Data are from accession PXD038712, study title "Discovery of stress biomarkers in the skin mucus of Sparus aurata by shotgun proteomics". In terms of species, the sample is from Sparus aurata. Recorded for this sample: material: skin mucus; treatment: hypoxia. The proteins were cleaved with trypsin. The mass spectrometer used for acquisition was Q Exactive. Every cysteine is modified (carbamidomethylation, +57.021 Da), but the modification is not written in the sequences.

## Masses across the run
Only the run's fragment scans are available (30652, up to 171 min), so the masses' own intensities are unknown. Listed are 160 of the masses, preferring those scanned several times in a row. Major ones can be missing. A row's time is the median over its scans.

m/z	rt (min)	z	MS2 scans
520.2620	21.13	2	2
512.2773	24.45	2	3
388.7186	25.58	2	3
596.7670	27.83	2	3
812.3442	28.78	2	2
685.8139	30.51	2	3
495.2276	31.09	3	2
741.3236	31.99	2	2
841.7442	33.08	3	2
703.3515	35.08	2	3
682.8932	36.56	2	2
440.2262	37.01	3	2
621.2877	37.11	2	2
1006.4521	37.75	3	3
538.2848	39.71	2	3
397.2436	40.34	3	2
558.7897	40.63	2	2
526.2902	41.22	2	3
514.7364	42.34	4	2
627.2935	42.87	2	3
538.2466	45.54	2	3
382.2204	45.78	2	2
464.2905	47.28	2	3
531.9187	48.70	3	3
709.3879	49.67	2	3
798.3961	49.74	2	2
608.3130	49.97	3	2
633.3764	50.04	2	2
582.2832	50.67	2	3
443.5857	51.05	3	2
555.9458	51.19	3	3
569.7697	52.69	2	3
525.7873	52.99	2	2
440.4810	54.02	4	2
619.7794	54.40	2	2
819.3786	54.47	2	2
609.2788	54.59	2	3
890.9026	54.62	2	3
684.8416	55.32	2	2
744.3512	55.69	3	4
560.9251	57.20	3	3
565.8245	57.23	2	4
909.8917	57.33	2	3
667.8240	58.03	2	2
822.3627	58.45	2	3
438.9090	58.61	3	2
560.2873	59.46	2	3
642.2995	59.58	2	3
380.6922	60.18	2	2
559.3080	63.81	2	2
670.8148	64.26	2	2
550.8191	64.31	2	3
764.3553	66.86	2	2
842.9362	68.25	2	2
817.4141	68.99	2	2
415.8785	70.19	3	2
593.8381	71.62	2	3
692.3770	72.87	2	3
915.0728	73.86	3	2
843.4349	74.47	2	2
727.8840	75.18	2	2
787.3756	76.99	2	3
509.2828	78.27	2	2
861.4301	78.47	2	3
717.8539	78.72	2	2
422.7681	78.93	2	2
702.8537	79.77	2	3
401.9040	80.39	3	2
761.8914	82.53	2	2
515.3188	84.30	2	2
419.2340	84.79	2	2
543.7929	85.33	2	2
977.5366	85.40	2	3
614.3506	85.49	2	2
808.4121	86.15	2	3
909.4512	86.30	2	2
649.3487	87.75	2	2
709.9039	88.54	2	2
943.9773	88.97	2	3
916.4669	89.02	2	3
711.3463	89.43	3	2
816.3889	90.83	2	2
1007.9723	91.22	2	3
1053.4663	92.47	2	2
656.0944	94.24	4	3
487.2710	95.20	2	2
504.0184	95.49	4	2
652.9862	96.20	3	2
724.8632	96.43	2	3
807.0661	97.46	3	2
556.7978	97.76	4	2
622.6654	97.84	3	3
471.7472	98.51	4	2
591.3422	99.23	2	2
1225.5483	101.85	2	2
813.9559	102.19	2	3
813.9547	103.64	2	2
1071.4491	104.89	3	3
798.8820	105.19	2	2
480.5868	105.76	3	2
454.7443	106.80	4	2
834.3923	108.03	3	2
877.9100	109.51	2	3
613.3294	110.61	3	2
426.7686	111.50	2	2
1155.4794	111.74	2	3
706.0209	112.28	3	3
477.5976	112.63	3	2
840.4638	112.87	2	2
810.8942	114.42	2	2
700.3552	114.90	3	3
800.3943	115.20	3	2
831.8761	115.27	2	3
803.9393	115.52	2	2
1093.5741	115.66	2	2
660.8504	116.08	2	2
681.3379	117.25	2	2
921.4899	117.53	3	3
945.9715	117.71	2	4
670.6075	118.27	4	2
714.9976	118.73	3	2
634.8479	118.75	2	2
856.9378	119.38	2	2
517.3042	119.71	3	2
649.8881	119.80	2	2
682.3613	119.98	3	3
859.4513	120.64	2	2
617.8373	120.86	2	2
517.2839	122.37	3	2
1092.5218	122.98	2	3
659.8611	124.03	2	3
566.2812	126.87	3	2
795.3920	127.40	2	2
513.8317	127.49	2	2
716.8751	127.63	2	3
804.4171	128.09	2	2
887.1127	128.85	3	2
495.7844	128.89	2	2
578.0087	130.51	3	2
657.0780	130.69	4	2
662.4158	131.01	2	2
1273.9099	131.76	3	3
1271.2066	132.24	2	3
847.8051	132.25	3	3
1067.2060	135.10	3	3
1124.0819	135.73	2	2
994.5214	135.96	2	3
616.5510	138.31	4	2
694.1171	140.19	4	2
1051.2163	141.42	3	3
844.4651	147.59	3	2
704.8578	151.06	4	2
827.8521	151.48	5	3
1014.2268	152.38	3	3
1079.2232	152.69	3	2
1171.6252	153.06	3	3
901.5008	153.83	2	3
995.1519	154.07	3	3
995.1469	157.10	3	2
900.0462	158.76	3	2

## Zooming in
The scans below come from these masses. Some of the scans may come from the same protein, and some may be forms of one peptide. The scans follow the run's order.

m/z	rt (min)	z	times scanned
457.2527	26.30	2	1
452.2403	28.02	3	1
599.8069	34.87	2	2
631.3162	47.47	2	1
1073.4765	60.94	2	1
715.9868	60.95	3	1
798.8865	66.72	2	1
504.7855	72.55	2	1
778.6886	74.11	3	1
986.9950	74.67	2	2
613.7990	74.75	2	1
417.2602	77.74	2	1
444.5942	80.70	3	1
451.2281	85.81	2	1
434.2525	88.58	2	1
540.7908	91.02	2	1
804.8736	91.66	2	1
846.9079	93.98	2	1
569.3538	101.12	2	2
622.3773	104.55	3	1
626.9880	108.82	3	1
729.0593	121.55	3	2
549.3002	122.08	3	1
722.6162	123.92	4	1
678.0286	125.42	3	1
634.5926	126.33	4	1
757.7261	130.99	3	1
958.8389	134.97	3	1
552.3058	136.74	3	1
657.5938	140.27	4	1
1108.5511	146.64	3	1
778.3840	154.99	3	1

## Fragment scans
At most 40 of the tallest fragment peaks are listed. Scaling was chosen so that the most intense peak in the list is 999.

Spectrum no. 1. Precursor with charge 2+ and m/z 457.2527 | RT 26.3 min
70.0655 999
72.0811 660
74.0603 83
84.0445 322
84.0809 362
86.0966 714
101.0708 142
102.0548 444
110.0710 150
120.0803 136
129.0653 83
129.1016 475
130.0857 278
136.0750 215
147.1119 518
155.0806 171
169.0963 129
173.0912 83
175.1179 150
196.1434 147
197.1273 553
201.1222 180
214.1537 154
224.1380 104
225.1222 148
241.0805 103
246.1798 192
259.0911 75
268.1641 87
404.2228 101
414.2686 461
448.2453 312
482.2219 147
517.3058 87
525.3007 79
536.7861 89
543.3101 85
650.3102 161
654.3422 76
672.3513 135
Candidate: QLEEPAVK
Chance of being right: 99%
Also possible: -
From: Interferon-induced GTP-binding protein Mx (Mx3, C0L0J3)
Fragment matches:
- imm. P, 70.0655
- imm. L/I, 86.0966
- imm. V, 72.0811
- y1, 147.1119
- y1-H2O, 129.1016
- y4, 414.2686
- imm. E, 102.0548
- imm. K-NH3, 84.0809
- imm. E-H2O, 84.0445
- p-H2O^2, 448.2453
- y1-NH3, 130.0857
- y2, 246.1798
- b6-H2O, 650.3102
- a2, 214.1537
- b2-NH3, 225.1222
- b4-H2O, 482.2219
- a1, 101.0708
- y6, 672.3513
- int PA, 169.0963
- b2-H2O, 224.1380
- int EE-H2O, 241.0805
- int PAV, 268.1641
- y5, 543.3101
- y5-H2O, 525.3007
- y6-H2O, 654.3422
- int EE, 259.0911

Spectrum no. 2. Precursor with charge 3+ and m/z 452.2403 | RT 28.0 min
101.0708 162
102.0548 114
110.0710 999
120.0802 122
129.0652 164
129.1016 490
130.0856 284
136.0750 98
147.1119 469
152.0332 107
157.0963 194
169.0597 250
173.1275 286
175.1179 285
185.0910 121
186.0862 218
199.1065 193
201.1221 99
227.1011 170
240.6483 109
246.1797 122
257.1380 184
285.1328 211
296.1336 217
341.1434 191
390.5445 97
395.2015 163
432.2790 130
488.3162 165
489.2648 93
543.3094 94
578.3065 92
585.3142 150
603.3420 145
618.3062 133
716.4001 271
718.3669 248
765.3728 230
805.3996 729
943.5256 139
Candidate: GQPENIGDQIKR
Chance of being right: 85%
Also possible: -
From: Interferon-induced GTP-binding protein Mx (Mx3, C0L0J3)
Fragment matches:
- y1, 175.1179
- y6, 716.4001
- b2-NH3, 169.0597
- b2, 186.0862
- imm. Q, 101.0708
- y10^2, 585.3142
- y8, 943.5256
- imm. E, 102.0548
- y10^3, 390.5445

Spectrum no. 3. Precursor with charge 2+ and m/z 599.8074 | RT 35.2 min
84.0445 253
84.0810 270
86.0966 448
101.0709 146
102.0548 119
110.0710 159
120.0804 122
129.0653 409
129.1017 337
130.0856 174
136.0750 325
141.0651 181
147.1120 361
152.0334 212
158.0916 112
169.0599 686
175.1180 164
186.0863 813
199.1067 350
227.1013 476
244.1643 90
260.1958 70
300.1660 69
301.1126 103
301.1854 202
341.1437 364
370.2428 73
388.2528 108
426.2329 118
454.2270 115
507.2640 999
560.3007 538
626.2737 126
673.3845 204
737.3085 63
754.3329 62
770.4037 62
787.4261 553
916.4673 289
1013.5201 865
Against scan 2, the neutral mass is about 156.10 Da lighter. Recurring here: that scan's b2. Shifted by that mass, divided by the ion's charge: scan 2's y6 to 560.3007 (y5 here), y8 to 787.4261 (y7 here), y10^2 to 507.2640 (y9^2 here).
Candidate: GQPENIGDQIK
Chance of being right: 99%
Also possible: -
From: Interferon-induced GTP-binding protein Mx (Mx3, C0L0J3)
Fragment matches:
- y9^2, 507.2640
- y9, 1013.5201
- b2, 186.0863
- b2-NH3, 169.0599
- y7, 787.4261
- y5, 560.3007
- int PE, 227.1013
- imm. L/I, 86.0966
- int PEN, 341.1437
- y1, 147.1120
- int PE-CO, 199.1067
- y1-H2O, 129.1017
- y8, 916.4673
- imm. K-NH3, 84.0810
- imm. E-H2O, 84.0445
- y6, 673.3845
- y1-NH3, 130.0856
- imm. Q, 101.0709
- int PENIGD, 626.2737
- imm. E, 102.0548
- int PENI, 454.2270
- a2, 158.0916
- y3, 388.2528
- int GDQ, 301.1126
- y3-H2O, 370.2428
- y2, 260.1958
- y7-NH3, 770.4037

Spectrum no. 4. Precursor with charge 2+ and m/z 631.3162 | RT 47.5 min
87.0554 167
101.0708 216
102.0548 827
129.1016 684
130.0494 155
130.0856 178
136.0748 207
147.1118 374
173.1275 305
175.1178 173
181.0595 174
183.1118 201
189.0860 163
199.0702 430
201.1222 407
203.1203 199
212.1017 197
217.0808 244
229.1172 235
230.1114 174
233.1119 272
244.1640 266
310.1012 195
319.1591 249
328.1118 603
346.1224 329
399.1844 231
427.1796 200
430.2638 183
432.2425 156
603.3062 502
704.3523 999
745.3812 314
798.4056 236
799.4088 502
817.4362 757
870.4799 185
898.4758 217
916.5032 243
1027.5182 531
Candidate: ESEVLTGNLGDK
Chance of being right: 99%
Also possible: -
From: Exocyst complex component Sec8 (EXOC4, A0A671Z1S1)
Fragment matches:
- y7, 704.3523
- a1, 102.0548
- y8, 817.4362
- y1-H2O, 129.1016
- b3-H2O, 328.1118
- y6, 603.3062
- b2-H2O, 199.0702
- int EV-CO, 201.1222
- y1, 147.1118
- b3, 346.1224
- y3, 319.1591
- b2, 217.0808
- y9, 916.5032
- int EV, 229.1172
- b4-H2O, 427.1796
- y1-NH3, 130.0856
- imm. N, 87.0554
- a2, 189.0860
- y4, 432.2425

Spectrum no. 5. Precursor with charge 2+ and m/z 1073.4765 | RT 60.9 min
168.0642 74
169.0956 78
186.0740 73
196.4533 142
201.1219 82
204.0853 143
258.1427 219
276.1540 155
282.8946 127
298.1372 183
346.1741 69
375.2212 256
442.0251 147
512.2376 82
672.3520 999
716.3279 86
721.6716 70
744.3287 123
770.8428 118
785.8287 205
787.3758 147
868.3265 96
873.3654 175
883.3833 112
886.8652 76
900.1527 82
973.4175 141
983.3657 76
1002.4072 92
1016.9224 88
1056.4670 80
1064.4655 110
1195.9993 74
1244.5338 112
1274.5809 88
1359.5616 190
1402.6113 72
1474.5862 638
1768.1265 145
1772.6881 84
Candidate: ISYQDHEEELDDPAEVEK
Chance of being right: 99%
Also possible: -
From: Interferon-induced GTP-binding protein Mx (Mx3, C0L0J3)
Fragment matches:
- y6, 672.3520
- b12, 1474.5862
- y3, 375.2212
- y2-H2O, 258.1427
- b11, 1359.5616
- int PAE, 298.1372
- b7, 873.3654
- y2, 276.1540
- y7, 787.3758
- y16^2, 973.4175
- b6, 744.3287
- b10, 1244.5338
- p-H2O^2, 1064.4655
- b8, 1002.4072
- y17^2, 1016.9224
- a6, 716.3279
- b2, 201.1219
- int PA, 169.0956
- y12, 1402.6113
- b3-H2O, 346.1741

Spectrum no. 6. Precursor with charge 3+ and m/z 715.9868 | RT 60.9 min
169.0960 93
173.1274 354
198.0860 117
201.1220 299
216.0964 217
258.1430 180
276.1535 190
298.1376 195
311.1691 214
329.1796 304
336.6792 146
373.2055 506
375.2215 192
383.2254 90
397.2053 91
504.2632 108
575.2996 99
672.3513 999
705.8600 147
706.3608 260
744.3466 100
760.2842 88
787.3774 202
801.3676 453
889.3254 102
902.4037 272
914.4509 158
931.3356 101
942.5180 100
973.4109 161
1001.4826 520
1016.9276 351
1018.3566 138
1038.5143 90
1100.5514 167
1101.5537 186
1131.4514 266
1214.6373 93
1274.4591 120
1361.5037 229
Same neutral mass as scan 5, at another charge and at about the same time. Shared peaks include that scan's b2, y2, y3, y6, y7, y16^2 and y17^2.
Candidate: ISYQDHEEELDDPAEVEK
Chance of being right: 98%
Also possible: -
From: Interferon-induced GTP-binding protein Mx (Mx3, C0L0J3)
Fragment matches:
- y6, 672.3513
- a2, 173.1274
- y17^2, 1016.9276
- b2, 201.1220
- y8, 902.4037
- b9, 1131.4514
- y7, 787.3774
- int PAE, 298.1376
- y3, 375.2215
- y2, 276.1535
- y2-H2O, 258.1430
- y16^2, 973.4109
- y6^2, 336.6792
- y4, 504.2632
- y5, 575.2996
- int PA, 169.0960
- int PAEV, 397.2053

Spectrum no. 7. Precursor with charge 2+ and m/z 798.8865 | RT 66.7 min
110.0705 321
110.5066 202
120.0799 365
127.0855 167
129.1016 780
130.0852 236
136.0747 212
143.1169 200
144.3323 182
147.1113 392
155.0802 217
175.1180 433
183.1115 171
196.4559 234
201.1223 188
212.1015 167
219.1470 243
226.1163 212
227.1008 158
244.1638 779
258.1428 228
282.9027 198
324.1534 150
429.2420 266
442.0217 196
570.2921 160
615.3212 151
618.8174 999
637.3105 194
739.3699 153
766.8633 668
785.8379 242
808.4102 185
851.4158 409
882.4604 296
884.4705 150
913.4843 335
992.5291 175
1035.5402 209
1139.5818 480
Candidate: ESSGPPEGQLWGQPK
Chance of being right: 99%
Also possible: -
From: Nipped-B protein (NIPBL, A0A671VCF3)
Fragment matches:
- y11^2, 618.8174
- y1-H2O, 129.1016
- y2, 244.1638
- y10, 1139.5818
- y1, 147.1113
- y8, 913.4843
- y4, 429.2420
- y1-NH3, 130.0852
- y10^2, 570.2921
- y5, 615.3212
- int PPE, 324.1534

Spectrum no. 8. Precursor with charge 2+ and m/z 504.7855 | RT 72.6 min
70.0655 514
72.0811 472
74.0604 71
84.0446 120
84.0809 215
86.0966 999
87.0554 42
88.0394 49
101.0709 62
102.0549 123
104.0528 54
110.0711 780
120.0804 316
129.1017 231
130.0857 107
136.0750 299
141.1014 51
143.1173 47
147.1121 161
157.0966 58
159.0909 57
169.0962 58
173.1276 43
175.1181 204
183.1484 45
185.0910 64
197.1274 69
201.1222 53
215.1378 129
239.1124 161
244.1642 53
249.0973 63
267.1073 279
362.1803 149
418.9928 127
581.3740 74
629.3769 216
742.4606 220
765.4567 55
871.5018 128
Candidate: HELPMLIR
Chance of being right: 99%
Also possible: -
From: Uridine 5'-monophosphate synthase (UMPS, A0A671V2M7)
Fragment matches:
- imm. L/I, 86.0966
- imm. H, 110.0711
- imm. P, 70.0655
- b2, 267.1073
- y6, 742.4606
- y5, 629.3769
- y1, 175.1181
- a2, 239.1124
- b3-H2O, 362.1803
- y7, 871.5018
- imm. E, 102.0549
- imm. E-H2O, 84.0446
- b2-H2O, 249.0973
- imm. M, 104.0528

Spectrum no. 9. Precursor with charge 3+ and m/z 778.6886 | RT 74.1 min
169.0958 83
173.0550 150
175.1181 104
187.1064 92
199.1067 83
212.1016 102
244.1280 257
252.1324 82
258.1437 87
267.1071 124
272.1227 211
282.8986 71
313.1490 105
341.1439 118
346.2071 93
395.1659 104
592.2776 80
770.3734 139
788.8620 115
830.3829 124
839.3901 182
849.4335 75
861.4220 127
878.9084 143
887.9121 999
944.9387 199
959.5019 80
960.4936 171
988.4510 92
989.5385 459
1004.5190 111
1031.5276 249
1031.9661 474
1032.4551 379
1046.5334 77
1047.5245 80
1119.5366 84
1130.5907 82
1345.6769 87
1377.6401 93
Candidate: DGVSSNPTAEEQDLMREEAQK
Chance of being right: 99%
Also possible: -
From: C-Jun-amino-terminal kinase-interacting protein 4 (SPAG9, A0A671VZD7)
Fragment matches:
- y15^2, 887.9121
- y18^2, 1031.9661
- a3, 244.1280
- b3, 272.1227
- y16^2, 944.9387
- y14^2, 839.3901
- b2, 173.0550
- y15-H2O^2, 878.9084
- y14-H2O^2, 830.3829
- b4-H2O, 341.1439
- y13^2, 788.8620
- y8, 1004.5190
- int NPT, 313.1490
- int NP, 212.1016
- y3, 346.2071
- y17^2, 988.4510
- int VS, 187.1064
- y2-NH3, 258.1437
- y9, 1119.5366
- int VS-H2O, 169.0958
- int PT, 199.1067

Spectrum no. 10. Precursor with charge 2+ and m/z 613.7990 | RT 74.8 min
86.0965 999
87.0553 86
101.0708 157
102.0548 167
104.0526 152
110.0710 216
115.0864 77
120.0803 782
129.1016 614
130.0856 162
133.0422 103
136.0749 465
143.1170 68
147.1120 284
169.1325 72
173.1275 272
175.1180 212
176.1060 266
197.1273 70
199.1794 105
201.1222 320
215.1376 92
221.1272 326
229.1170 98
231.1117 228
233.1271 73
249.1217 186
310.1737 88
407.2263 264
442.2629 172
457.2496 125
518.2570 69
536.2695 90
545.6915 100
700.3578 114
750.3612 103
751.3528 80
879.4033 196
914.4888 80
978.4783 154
Candidate: none found

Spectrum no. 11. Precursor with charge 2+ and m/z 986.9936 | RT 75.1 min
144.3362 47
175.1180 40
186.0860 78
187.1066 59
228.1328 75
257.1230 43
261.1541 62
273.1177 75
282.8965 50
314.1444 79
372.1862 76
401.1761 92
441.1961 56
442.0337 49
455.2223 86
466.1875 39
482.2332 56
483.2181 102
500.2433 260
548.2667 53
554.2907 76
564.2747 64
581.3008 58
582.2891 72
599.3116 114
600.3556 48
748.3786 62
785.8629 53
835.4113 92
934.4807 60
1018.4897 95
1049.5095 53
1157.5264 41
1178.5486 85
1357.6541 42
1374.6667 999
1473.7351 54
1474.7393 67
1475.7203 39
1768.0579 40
Candidate: VSGQQVPVEDVSSLSDQAK
Chance of being right: 99%
Also possible: -
From: EKC/KEOPS complex subunit TPRKB (tprkb, A0A671YSS6)
Fragment matches:
- y13, 1374.6667
- b5, 500.2433
- b6, 599.3116
- b5-NH3, 483.2181
- y8, 835.4113
- int SGQQ, 401.1761
- y11, 1178.5486
- int GQQ, 314.1444
- int GQ, 186.0860
- b4, 372.1862
- int SGQ, 273.1177
- int QV, 228.1328
- b6-NH3, 582.2891
- y14 13C, 1474.7393
- y7, 748.3786
- y9, 934.4807
- b2, 187.1066
- b6-H2O, 581.3008
- b5-H2O, 482.2332
- int PVED, 441.1961
- y14, 1473.7351
- y5, 548.2667
- y10, 1049.5095
- int QQ, 257.1230

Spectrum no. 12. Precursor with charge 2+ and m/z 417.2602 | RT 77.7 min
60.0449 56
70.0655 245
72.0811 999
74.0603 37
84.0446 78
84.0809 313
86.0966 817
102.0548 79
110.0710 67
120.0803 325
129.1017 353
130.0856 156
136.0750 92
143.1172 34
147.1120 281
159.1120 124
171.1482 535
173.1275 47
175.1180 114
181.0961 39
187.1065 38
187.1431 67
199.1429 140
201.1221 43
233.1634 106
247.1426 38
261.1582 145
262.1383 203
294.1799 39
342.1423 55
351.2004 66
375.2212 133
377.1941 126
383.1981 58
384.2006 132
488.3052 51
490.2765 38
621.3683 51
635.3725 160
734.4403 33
Candidate: VVFLIDK
Chance of being right: 99%
Also possible: -
From: Interferon-induced GTP-binding protein Mx (Mx3, C0L0J3)
Fragment matches:
- imm. V, 72.0811
- imm. L/I, 86.0966
- a2, 171.1482
- y1-H2O, 129.1017
- imm. F, 120.0803
- imm. K-NH3, 84.0809
- y1, 147.1120
- y2, 262.1383
- y5, 635.3725
- y1-NH3, 130.0856
- int FL, 261.1582
- b2, 199.1429
- y3, 375.2212
- int FL-CO, 233.1634
- y4, 488.3052
- int VF, 247.1426
- y6, 734.4403

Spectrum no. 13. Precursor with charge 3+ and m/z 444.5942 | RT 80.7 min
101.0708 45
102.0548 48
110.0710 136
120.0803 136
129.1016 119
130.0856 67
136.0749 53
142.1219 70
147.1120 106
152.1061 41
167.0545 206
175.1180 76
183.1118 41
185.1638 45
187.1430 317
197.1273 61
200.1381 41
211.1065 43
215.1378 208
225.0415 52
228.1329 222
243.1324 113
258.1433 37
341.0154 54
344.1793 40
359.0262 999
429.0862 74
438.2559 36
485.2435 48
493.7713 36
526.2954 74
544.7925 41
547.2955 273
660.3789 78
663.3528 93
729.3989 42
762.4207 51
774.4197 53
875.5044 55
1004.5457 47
Candidate: LTLELVHHIEK
Chance of being right: 99%
Also possible: -
From: Interferon-induced GTP-binding protein Mx (Mx3, C0L0J3)
Fragment matches:
- a2, 187.1430
- b2, 215.1378
- imm. H, 110.0710
- y1-H2O, 129.1016
- y1, 147.1120
- y5, 663.3528
- y4, 526.2954
- y1-NH3, 130.0856
- b2-H2O, 197.1273
- y7, 875.5044
- y6, 762.4207
- imm. E, 102.0548
- y8, 1004.5457
- int TLE, 344.1793
- y2-H2O, 258.1433
- y8-H2O^2, 493.7713
- y7^2, 438.2559

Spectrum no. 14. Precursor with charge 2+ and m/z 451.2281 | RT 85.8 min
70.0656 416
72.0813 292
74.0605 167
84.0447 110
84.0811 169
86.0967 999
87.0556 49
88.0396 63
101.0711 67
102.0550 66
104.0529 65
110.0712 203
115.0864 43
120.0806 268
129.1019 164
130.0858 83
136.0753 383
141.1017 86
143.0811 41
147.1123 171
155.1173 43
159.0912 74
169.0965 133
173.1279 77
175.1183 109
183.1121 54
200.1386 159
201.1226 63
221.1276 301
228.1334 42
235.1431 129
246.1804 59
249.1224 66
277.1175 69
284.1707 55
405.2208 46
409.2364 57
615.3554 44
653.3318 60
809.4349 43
Candidate: TFEFMVK
Chance of being right: 95%
Also possible: -
From: Interferon-induced GTP-binding protein Mx (Mx3, C0L0J3)
Fragment matches:
- a2, 221.1276
- imm. V, 72.0813
- imm. F, 120.0806
- y1, 147.1123
- imm. K-NH3, 84.0811
- a1, 74.0605
- y1-H2O, 129.1019
- imm. E-H2O, 84.0447
- y1-NH3, 130.0858
- imm. E, 102.0550
- b2, 249.1224
- imm. M, 104.0529
- y5, 653.3318
- y2, 246.1804

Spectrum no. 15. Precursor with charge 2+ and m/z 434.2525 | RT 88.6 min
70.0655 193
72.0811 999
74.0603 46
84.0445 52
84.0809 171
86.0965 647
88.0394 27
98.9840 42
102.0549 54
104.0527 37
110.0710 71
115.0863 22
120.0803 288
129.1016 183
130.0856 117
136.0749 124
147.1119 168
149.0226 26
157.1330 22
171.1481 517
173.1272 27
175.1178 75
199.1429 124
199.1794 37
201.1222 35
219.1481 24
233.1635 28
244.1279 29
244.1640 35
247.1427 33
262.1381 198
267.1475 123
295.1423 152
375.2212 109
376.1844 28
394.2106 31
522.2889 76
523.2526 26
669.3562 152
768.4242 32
Candidate: VVFFIDK
Chance of being right: 99%
Also possible: -
From: a variant or close relative of Interferon-induced GTP-binding protein Mx (Mx3, C0L0J3)
Fragment matches:
- imm. V, 72.0811
- imm. L/I, 86.0965
- a2, 171.1481
- imm. F, 120.0803
- y2, 262.1381
- y1-H2O, 129.1016
- imm. K-NH3, 84.0809
- y1, 147.1119
- int FF, 295.1423
- y5, 669.3562
- b2, 199.1429
- int FF-CO, 267.1475
- y1-NH3, 130.0856
- y3, 375.2212
- y4, 522.2889
- int VF, 247.1427
- y6, 768.4242
- int VFF, 394.2106
- y2-H2O, 244.1279
- int FID, 376.1844
- imm. D, 88.0394
- int FFID, 523.2526
- int VF-CO, 219.1481

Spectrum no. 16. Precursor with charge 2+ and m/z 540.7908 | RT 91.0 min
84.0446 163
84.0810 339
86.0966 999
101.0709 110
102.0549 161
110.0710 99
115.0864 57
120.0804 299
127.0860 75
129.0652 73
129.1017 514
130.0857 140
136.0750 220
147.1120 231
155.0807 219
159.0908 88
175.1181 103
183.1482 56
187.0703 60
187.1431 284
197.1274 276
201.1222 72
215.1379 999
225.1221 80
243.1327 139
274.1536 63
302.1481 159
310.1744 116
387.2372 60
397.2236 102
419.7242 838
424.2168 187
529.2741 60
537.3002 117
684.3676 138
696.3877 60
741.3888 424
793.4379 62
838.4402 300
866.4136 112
Candidate: ELPGFINYK
Chance of being right: 99%
Also possible: -
From: Interferon-induced GTP-binding protein Mx (Mx3, C0L0J3)
Fragment matches:
- a2, 215.1379
- imm. L/I, 86.0966
- y7^2, 419.7242
- y1-H2O, 129.1017
- y6, 741.3888
- imm. K-NH3, 84.0810
- y7, 838.4402
- imm. F, 120.0804
- y1, 147.1120
- imm. Y, 136.0750
- int PG, 155.0807
- y3, 424.2168
- imm. E-H2O, 84.0446
- a1, 102.0549
- int PGF, 302.1481
- y1-NH3, 130.0857
- b2, 243.1327
- y5, 684.3676
- y4, 537.3002
- y2, 310.1744
- b2-H2O, 225.1221
- int PG-CO, 127.0860
- int PGFIN, 529.2741

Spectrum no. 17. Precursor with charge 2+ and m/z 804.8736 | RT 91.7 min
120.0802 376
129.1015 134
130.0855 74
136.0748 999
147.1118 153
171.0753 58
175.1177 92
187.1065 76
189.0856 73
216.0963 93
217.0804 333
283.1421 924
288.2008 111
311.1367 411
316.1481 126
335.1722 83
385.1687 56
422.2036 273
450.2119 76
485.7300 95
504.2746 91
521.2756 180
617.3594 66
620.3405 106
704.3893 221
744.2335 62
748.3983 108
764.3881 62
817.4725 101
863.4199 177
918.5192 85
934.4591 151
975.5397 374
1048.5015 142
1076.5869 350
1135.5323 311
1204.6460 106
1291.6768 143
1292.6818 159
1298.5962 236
Candidate: YFYSNADQVVSGMK
Chance of being right: 99%
Also possible: -
From: Thioredoxin domain-containing protein 12 (TXNDC12, A0A671VC81)
Fragment matches:
- imm. Y, 136.0748
- a2, 283.1421
- b2, 311.1367
- imm. F, 120.0802
- y11, 1135.5323
- y4, 422.2036
- y12, 1298.5962
- y5, 521.2756
- y8, 863.4199
- y1, 147.1118
- y9, 934.4591
- y10, 1048.5015
- y1-H2O, 129.1015
- y7, 748.3983
- y6, 620.3405
- y3, 335.1722
- int VS, 187.1065
- y1-NH3, 130.0855
Probably mixed in: TDVSQTGTLSLSELR, charge 2, m/z 803.92; its peaks: y1 175.1177, b2 217.0804, y2 288.2008, b3 316.1481, y4 504.2746, y5 617.3594, y6 704.3893, y7 817.4725, y8 918.5192, y9 975.5397, y10 1076.5869, y11 1204.6460, y12 1291.6768

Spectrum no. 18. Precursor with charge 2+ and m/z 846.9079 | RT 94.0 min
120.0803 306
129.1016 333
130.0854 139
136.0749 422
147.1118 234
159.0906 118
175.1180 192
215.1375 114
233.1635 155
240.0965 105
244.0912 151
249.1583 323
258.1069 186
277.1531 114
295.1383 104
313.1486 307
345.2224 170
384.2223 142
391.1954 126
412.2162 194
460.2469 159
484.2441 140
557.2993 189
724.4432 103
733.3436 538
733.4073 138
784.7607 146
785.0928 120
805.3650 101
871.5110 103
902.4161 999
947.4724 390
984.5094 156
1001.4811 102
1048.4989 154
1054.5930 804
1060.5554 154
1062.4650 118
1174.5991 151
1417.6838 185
Candidate: FIQEIEMNMGPGQAK
Chance of being right: 60%
Also possible: QEMKQLSNTLDEEK 5%
From: Exocyst complex component Sec8 (EXOC4, A0A671Z1S1), if the peptide is right
Fragment matches for the leading candidate:
- y1-H2O, 129.1016
- imm. F, 120.0803
- y1, 147.1118
- y6, 557.2993
- a2, 233.1635
- y1-NH3, 130.0854
- y10, 1062.4650

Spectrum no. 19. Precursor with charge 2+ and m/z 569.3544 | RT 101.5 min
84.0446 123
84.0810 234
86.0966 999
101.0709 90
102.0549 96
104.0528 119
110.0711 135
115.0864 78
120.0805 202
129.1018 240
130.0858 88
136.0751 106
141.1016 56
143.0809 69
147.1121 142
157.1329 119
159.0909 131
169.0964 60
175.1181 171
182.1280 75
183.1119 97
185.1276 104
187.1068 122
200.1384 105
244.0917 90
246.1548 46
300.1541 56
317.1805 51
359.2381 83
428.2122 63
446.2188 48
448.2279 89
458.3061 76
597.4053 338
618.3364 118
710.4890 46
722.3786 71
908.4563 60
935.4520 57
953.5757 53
Candidate: LADQIPLVIR
Chance of being right: 99%
Also possible: -
From: Interferon-induced GTP-binding protein Mx (Mx3, C0L0J3)
Fragment matches:
- imm. L/I, 86.0966
- y5, 597.4053
- y1, 175.1181
- imm. Q-NH3, 84.0446
- a2, 157.1329
- b2, 185.1276
- imm. Q, 101.0709
- b4, 428.2122
- b3, 300.1541
- y8, 953.5757
- y6, 710.4890

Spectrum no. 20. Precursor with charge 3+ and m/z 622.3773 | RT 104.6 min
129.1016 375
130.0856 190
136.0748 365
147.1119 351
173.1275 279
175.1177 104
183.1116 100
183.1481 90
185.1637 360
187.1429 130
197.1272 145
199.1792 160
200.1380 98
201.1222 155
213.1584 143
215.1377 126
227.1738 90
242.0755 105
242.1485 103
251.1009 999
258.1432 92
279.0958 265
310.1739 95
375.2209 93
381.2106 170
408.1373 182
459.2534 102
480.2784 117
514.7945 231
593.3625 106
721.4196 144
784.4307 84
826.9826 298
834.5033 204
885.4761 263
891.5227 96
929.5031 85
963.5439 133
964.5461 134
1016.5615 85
Candidate: VLGVQRPLLQSTVVVEK
Chance of being right: 60%
Also possible: -
From: Exocyst complex component Sec8 (EXOC4, A0A671Z1S1), if the peptide is right
Fragment matches:
- y1-H2O, 129.1016
- a2, 185.1637
- y1, 147.1119
- y15^2, 826.9826
- y1-NH3, 130.0856
- b2, 213.1584
- b5-NH3, 480.2784
- y3, 375.2209
- y2-H2O, 258.1432
Probably mixed in: DYELQLVAYK, charge 2, m/z 621.32; its peaks: b2 279.0958, y2 310.1739, y3 381.2106, b3 408.1373, y5 593.3625, y6 721.4196, y7 834.5033

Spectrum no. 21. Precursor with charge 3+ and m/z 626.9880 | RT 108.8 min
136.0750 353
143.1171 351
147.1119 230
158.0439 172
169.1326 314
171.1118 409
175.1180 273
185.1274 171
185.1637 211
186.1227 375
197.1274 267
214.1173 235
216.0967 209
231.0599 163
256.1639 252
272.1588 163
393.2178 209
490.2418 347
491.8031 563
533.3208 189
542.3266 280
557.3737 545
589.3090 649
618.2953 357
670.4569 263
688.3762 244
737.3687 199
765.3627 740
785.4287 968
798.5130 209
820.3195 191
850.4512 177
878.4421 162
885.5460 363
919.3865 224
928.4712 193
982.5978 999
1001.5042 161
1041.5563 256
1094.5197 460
Candidate: RFEQGFITDPVVMSPR
Chance of being right: 99%
Also possible: -
From: Inosine-5'-monophosphate dehydrogenase (IMPDH, A0A671VQF1)
Fragment matches:
- y7, 785.4287
- b6, 765.3627
- y5, 589.3090
- b9, 1094.5197
- b5, 618.2953
- y4, 490.2418
- y1, 175.1180
- y6, 688.3762
- y7^2, 393.2178
- a6, 737.3687
- a7, 850.4512
- b7, 878.4421
- y9, 1001.5042

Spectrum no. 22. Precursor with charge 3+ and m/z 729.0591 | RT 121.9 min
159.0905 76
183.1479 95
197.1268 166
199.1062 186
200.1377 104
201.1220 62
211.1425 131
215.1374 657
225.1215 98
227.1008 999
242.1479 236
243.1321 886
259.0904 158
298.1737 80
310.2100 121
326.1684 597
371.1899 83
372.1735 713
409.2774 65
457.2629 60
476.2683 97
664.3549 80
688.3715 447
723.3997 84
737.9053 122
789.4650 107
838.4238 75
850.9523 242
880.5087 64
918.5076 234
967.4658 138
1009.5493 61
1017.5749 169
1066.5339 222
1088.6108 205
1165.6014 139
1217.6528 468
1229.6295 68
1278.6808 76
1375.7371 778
Candidate: IEEIPEVPLVVEDKVEGYK
Chance of being right: 99%
Also possible: -
From: Ribosomal protein L4 (RPL4, A0A671VF19)
Fragment matches:
- int PE, 227.1008
- b2, 243.1321
- y12, 1375.7371
- b3, 372.1735
- a2, 215.1374
- int PEV, 326.1684
- y12^2, 688.3715
- y15^2, 850.9523
- y9, 1066.5339
- int PE-CO, 199.1062
- int VP, 197.1268
- int EE, 259.0904
- y10, 1165.6014
- y8, 967.4658
- int IP, 211.1425
- y13^2, 737.9053
- int VPL, 310.2100
- b2-H2O, 225.1215
- int IP-CO, 183.1479
- y6, 723.3997
- y11, 1278.6808
- y7, 838.4238
- int VPLV, 409.2774
Probably mixed in: LQEAVESLLSLEK, charge 2, m/z 729.91; its peaks: b2 242.1479, b3 371.1899, y4 476.2683, y7 789.4650, y8 918.5076, y9 1017.5749, y10 1088.6108, y11 1217.6528

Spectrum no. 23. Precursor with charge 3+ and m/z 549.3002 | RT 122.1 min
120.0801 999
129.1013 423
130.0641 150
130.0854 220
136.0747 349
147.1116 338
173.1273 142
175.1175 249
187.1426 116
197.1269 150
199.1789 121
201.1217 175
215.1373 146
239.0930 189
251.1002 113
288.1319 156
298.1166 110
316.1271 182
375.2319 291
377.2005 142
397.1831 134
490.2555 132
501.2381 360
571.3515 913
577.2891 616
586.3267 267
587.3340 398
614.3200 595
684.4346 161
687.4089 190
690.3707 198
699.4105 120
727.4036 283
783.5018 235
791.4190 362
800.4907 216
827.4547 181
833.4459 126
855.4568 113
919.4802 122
Candidate: SREQILQTLSDLSR
Chance of being right: 99%
Also possible: -
From: Exocyst complex component Sec8 (EXOC4, A0A671Z1S1)
Fragment matches:
- y5, 577.2891
- b5, 614.3200
- y7, 791.4190
- b4, 501.2381
- y3, 375.2319
- b6, 727.4036
- a5, 586.3267
- y1, 175.1175
- y6, 690.3707
- y4, 490.2555
- y8, 919.4802
- a6, 699.4105
- b7, 855.4568

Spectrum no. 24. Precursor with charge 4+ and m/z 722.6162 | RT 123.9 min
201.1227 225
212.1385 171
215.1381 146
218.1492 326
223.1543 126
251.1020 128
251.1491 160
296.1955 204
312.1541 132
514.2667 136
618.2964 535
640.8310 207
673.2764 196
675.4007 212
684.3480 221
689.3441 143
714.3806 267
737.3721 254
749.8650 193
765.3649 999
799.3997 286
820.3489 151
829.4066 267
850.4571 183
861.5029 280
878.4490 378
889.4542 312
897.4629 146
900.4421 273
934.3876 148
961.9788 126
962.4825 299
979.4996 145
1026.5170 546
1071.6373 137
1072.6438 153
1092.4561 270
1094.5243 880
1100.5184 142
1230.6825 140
Against scan 21, this peptide measures about 1008.49 Da heavier. Recurring here: scan 21's b5, b6, b7 and b9. Shifted by that mass, divided by the ion's charge: scan 21's y7^2 to 897.4629 (y17^2 here).
Candidate: RFEQGFITDPVVMSPR[Deamidated]HTVGDVAEAK
Chance of being right: 90%
Also possible: -
From: Inosine-5'-monophosphate dehydrogenase (IMPDH, A0A671VQF1)
Fragment matches:
- b6, 765.3649
- b9, 1094.5243
- y10, 1026.5170
- b5, 618.2964
- b7, 878.4490
- y2, 218.1492
- y9, 889.4542
- y15^2, 799.3997
- a6, 737.3721
- y2-NH3, 201.1227
- y13^2, 684.3480
- y12^2, 640.8310
- int PVV, 296.1955
- y14^2, 749.8650
- a7, 850.4571
- int IT, 215.1381
- y17^2, 897.4629
- b8, 979.4996
- y7, 689.3441
- int PVVMS, 514.2667
- int DPV, 312.1541

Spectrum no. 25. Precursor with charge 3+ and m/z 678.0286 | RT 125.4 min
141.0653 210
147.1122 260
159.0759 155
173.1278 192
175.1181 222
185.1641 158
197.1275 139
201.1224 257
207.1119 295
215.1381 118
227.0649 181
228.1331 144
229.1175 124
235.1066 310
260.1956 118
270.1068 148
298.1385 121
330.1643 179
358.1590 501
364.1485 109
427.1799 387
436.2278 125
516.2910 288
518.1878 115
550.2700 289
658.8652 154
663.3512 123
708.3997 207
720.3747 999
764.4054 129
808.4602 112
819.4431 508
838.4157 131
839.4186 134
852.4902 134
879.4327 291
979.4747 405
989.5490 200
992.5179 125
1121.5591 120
Candidate: GTEETVVDIVHNEVIHLK
Chance of being right: 90%
Also possible: -
From: Interferon-induced GTP-binding protein Mx (Mx3, C0L0J3)
Fragment matches:
- y1, 147.1122
- b2-H2O, 141.0653
- y12^2, 708.3997
- y8, 989.5490
- b2, 159.0759
- y11^2, 658.8652
- b3-H2O, 270.1068
- y7, 852.4902
- y2, 260.1956
- y14^2, 808.4602

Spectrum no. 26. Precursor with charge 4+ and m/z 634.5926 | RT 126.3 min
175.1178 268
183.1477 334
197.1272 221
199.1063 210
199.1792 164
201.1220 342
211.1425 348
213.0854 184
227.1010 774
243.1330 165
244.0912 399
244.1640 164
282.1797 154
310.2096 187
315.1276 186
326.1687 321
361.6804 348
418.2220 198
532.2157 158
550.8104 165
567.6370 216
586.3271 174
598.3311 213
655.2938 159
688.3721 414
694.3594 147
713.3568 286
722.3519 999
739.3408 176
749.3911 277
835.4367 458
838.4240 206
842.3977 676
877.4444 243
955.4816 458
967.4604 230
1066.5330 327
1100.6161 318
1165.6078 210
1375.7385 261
Compared with scan 22, this peptide measures about 350.19 Da heavier. The peaks in common include that scan's y7, y8, y9, y10, y12 and y12^2. Moved by the same mass: that scan's b3 to 722.3519 (b6 here).
Candidate: GHRIEEIPEVPLVVEDKVEGYK
Chance of being right: 90%
Also possible: -
From: Ribosomal protein L4 (RPL4, A0A671VF19)
Fragment matches:
- b6, 722.3519
- b7, 835.4367
- y12^2, 688.3721
- b6^2, 361.6804
- y9, 1066.5330
- int PEV, 326.1687
- y12, 1375.7385
- y8, 967.4604
- y15^3, 567.6370
- y10, 1165.6078
- y7, 838.4240
- b7^2, 418.2220
- int VPL, 310.2096
- a6, 694.3594

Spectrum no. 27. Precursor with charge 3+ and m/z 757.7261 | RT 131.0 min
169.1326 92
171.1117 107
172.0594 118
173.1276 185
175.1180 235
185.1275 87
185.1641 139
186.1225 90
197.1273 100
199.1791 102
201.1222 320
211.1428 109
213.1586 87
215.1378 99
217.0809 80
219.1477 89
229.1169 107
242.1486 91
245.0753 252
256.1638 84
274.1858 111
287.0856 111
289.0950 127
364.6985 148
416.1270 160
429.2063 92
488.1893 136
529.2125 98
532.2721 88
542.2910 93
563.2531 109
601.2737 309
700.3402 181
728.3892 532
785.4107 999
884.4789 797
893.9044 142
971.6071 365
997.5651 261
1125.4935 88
Candidate: AGCQAIVDTGTSLIVGPVEEVR
Chance of being right: 99%
Also possible: -
From: Cathepsin D-like (napsa, A0A671WI31)
Fragment matches:
- y7, 785.4107
- y8, 884.4789
- y6, 728.3892
- int SL, 201.1222
- b6, 601.2737
- y9, 997.5651
- y1, 175.1180
- int SL-CO, 173.1276
- b7, 700.3402
- y6^2, 364.6985
- int IV-CO, 185.1641
- b5, 488.1893
- b3, 289.0950
- y2, 274.1858
- int VE, 229.1169
- int PV, 197.1273
- int PV-CO, 169.1326
- y4, 532.2721
- int AI, 185.1275
- int IV, 213.1586
- int DT, 217.0809

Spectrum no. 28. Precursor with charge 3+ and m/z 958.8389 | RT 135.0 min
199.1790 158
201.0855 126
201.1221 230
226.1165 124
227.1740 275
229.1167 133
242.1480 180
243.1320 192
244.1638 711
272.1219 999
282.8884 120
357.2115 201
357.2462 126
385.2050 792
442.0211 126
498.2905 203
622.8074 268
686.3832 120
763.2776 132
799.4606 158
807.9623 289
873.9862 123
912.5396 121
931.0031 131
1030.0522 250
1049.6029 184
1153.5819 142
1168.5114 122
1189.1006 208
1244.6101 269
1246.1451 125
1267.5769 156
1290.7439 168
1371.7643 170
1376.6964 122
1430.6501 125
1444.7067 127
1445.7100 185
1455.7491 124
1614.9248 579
Candidate: AAELIASCAQNMPQVQLHLLSNGALPK
Chance of being right: 99%
Also possible: -
From: Hsp70-binding protein 1 (HSPBP1, A0A671VRU3)
Fragment matches:
- b3, 272.1219
- b4, 385.2050
- y2, 244.1638
- y15, 1614.9248
- y15^2, 807.9623
- int LI, 227.1740
- y19^2, 1030.0522
- int LS, 201.1221
- y22^2, 1189.1006
- b5, 498.2905
- a4, 357.2115
- int EL, 243.1320
- y10, 1049.6029
- int QL, 242.1480
- y12, 1290.7439
- int LI-CO, 199.1790
- y8, 799.4606
- y21^2, 1153.5819
- int AE, 201.0855
- y3, 357.2462
- int PQ, 226.1165
- y9, 912.5396
- y7, 686.3832

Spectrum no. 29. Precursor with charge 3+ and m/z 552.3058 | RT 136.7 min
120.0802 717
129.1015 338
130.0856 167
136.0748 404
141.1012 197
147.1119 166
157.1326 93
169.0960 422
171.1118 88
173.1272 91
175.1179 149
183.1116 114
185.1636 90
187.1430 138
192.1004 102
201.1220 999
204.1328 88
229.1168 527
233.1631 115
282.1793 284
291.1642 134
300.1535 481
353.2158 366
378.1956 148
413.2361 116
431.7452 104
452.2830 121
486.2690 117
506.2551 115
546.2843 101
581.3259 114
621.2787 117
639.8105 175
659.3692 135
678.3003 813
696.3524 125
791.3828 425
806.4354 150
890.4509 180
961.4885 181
Candidate: DLALPAIAVIGDQSSGK
Chance of being right: 99%
Also possible: -
From: Interferon-induced GTP-binding protein Mx (Mx3, C0L0J3)
Fragment matches:
- a2, 201.1220
- y7, 678.3003
- b2, 229.1168
- b3, 300.1535
- y8, 791.3828
- int PA, 169.0960
- int ALPA, 353.2158
- y1-H2O, 129.1015
- int ALP, 282.1793
- int PA-CO, 141.1012
- y10, 961.4885
- y9, 890.4509
- y1-NH3, 130.0856
- y1, 147.1119
- y4, 378.1956
- y3, 291.1642
- int PAIAV, 452.2830
- y6, 621.2787
- b4, 413.2361
- y5, 506.2551
- b6, 581.3259
- int AV, 171.1118
- y2, 204.1328

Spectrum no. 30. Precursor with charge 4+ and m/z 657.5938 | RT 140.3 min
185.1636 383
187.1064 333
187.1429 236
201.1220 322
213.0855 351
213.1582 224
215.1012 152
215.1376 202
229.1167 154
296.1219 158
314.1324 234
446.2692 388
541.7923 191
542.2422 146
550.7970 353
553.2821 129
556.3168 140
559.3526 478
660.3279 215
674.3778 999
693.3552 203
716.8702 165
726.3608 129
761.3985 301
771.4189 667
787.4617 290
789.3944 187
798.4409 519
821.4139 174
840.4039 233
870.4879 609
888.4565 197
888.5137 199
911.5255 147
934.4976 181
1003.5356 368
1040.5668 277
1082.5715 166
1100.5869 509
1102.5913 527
Candidate: DVIGIAHHPHQNLIGTYSEDGLLK
Chance of being right: 90%
Also possible: -
From: WD40 repeat-containing protein SMU1 (SMU1, A0A671UDJ6)
Fragment matches:
- a2, 187.1064
- y7, 761.3985
- y3^2, 187.1429
- b12^2, 660.3279
- b13^2, 716.8702
- b2, 215.1012
Probably mixed in: KLDVSIDVPDTLDLSALR, charge 3, m/z 657.36; its peaks: y4 446.2692, y5 559.3526, y6 674.3778, b7 771.4189, y7 787.4617, b8 870.4879, y8 888.5137, y9 1003.5356, b10 1082.5715, y10 1100.5869

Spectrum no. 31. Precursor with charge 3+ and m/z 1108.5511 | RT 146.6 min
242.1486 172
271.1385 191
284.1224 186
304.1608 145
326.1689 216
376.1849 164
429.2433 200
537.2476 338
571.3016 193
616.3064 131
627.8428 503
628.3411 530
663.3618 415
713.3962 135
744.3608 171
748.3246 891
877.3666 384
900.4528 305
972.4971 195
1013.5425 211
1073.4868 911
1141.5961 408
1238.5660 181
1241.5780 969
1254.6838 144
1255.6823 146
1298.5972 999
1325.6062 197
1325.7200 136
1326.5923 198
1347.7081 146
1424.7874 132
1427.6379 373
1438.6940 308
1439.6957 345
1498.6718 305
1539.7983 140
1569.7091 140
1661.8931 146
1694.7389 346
Candidate: YPQNLQGVLQLAVDAGSAAEGPAPVEPMSEER
Chance of being right: 85%
Also possible: -
From: Hsp70-binding protein 1 (HSPBP1, A0A671VRU3)
Fragment matches:
- y12, 1298.5972
- y11, 1241.5780
- y9, 1073.4868
- y6, 748.3246
- b10, 1141.5961
- y7, 877.3666
- y13, 1427.6379
- y9^2, 537.2476
- y14, 1498.6718
- b8, 900.4528
- int PVE, 326.1689
- b9, 1013.5425
- int EGP, 284.1224
- int LQ, 242.1486
- b6, 744.3608
- b11 13C, 1255.6823
- y2, 304.1608
- b11, 1254.6838
- b14, 1539.7983
- y15, 1569.7091
- b12, 1325.7200
- b13, 1424.7874
- b5, 616.3064

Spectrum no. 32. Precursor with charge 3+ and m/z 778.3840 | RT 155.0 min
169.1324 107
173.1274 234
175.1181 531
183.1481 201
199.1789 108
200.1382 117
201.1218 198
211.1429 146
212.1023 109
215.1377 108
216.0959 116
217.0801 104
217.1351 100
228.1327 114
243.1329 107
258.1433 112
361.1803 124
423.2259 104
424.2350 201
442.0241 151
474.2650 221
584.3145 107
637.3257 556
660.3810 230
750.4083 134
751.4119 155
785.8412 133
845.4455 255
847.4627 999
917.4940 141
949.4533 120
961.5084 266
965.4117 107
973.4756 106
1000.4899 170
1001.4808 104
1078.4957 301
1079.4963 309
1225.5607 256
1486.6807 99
Candidate: LGLYHSMFEFFNPLYLADR
Chance of being right: 99%
Also possible: -
From: Alpha-L-fucosidase (FUCA1, A0A671U1Y4)
Fragment matches:
- y7, 847.4627
- y5, 637.3257
- y1, 175.1181
- b9 13C, 1079.4963
- b9, 1078.4957
- y8, 961.5084
- b10, 1225.5607
- y4, 474.2650
- y7^2, 424.2350
- int PL-CO, 183.1481
- int PL, 211.1429
- y6, 750.4083
- y3, 361.1803
- b8, 949.4533
- int NP, 212.1023
- b5, 584.3145
- b12, 1486.6807

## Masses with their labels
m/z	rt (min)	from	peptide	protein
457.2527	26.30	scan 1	QLEEPAVK	Mx3
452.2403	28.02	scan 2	GQPENIGDQIKR	Mx3
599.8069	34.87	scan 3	GQPENIGDQIK	Mx3
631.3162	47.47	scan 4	ESEVLTGNLGDK	EXOC4
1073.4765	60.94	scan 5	ISYQDHEEELDDPAEVEK	Mx3
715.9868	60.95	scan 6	ISYQDHEEELDDPAEVEK	Mx3
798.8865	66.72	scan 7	ESSGPPEGQLWGQPK	NIPBL
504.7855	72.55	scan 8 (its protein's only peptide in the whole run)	HELPMLIR	UMPS (rests on one peptide)
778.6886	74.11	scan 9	DGVSSNPTAEEQDLMREEAQK	SPAG9
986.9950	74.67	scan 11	VSGQQVPVEDVSSLSDQAK	tprkb
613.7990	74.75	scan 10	unassigned	-
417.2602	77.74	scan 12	VVFLIDK	Mx3
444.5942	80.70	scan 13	LTLELVHHIEK	Mx3
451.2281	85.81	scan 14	TFEFMVK	Mx3
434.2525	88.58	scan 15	VVFFIDK	a variant or close relative of Mx3
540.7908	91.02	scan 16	ELPGFINYK	Mx3
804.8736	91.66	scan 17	YFYSNADQVVSGMK	TXNDC12
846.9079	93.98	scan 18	FIQEIEMNMGPGQAK (uncertain)	EXOC4, if the peptide is right
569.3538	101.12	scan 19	LADQIPLVIR	Mx3
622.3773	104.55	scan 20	VLGVQRPLLQSTVVVEK (uncertain)	EXOC4, if the peptide is right
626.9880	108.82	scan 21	RFEQGFITDPVVMSPR	IMPDH
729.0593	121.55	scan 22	IEEIPEVPLVVEDKVEGYK	RPL4
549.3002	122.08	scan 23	SREQILQTLSDLSR	EXOC4
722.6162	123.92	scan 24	RFEQGFITDPVVMSPR[Deamidated]HTVGDVAEAK	IMPDH
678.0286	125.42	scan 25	GTEETVVDIVHNEVIHLK	Mx3
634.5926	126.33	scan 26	GHRIEEIPEVPLVVEDKVEGYK	RPL4
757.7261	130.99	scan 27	AGCQAIVDTGTSLIVGPVEEVR	napsa
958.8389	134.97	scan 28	AAELIASCAQNMPQVQLHLLSNGALPK	HSPBP1
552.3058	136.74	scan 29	DLALPAIAVIGDQSSGK	Mx3
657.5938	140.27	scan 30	DVIGIAHHPHQNLIGTYSEDGLLK	SMU1
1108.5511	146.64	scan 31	YPQNLQGVLQLAVDAGSAAEGPAPVEPMSEER	HSPBP1
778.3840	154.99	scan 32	LGLYHSMFEFFNPLYLADR	FUCA1

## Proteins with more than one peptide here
- Scans 1, 2, 3, 5, 6, 12, 13, 14, 15, 16, 19, 25 and 29: 12 peptides of Interferon-induced GTP-binding protein Mx (Mx3, C0L0J3) or of its close relatives.
- Scans 4 and 23: 2 peptides of Exocyst complex component Sec8 (EXOC4, A0A671Z1S1). These scans cover residues 688-699 and 759-772 of its 981 residues. Scans 18 and 20 may belong here too.
- Scans 21 and 24: 2 peptides of Inosine-5'-monophosphate dehydrogenase (IMPDH, A0A671VQF1). These scans cover residues 207-232 of its 612 residues.
- Scans 22 and 26: 2 peptides of Ribosomal protein L4 (RPL4, A0A671VF19). These scans cover residues 141-162 of its 376 residues.
- Scans 28 and 31: 2 peptides of Hsp70-binding protein 1 (HSPBP1, A0A671VRU3). These scans cover residues 10-41 and 138-164 of its 334 residues.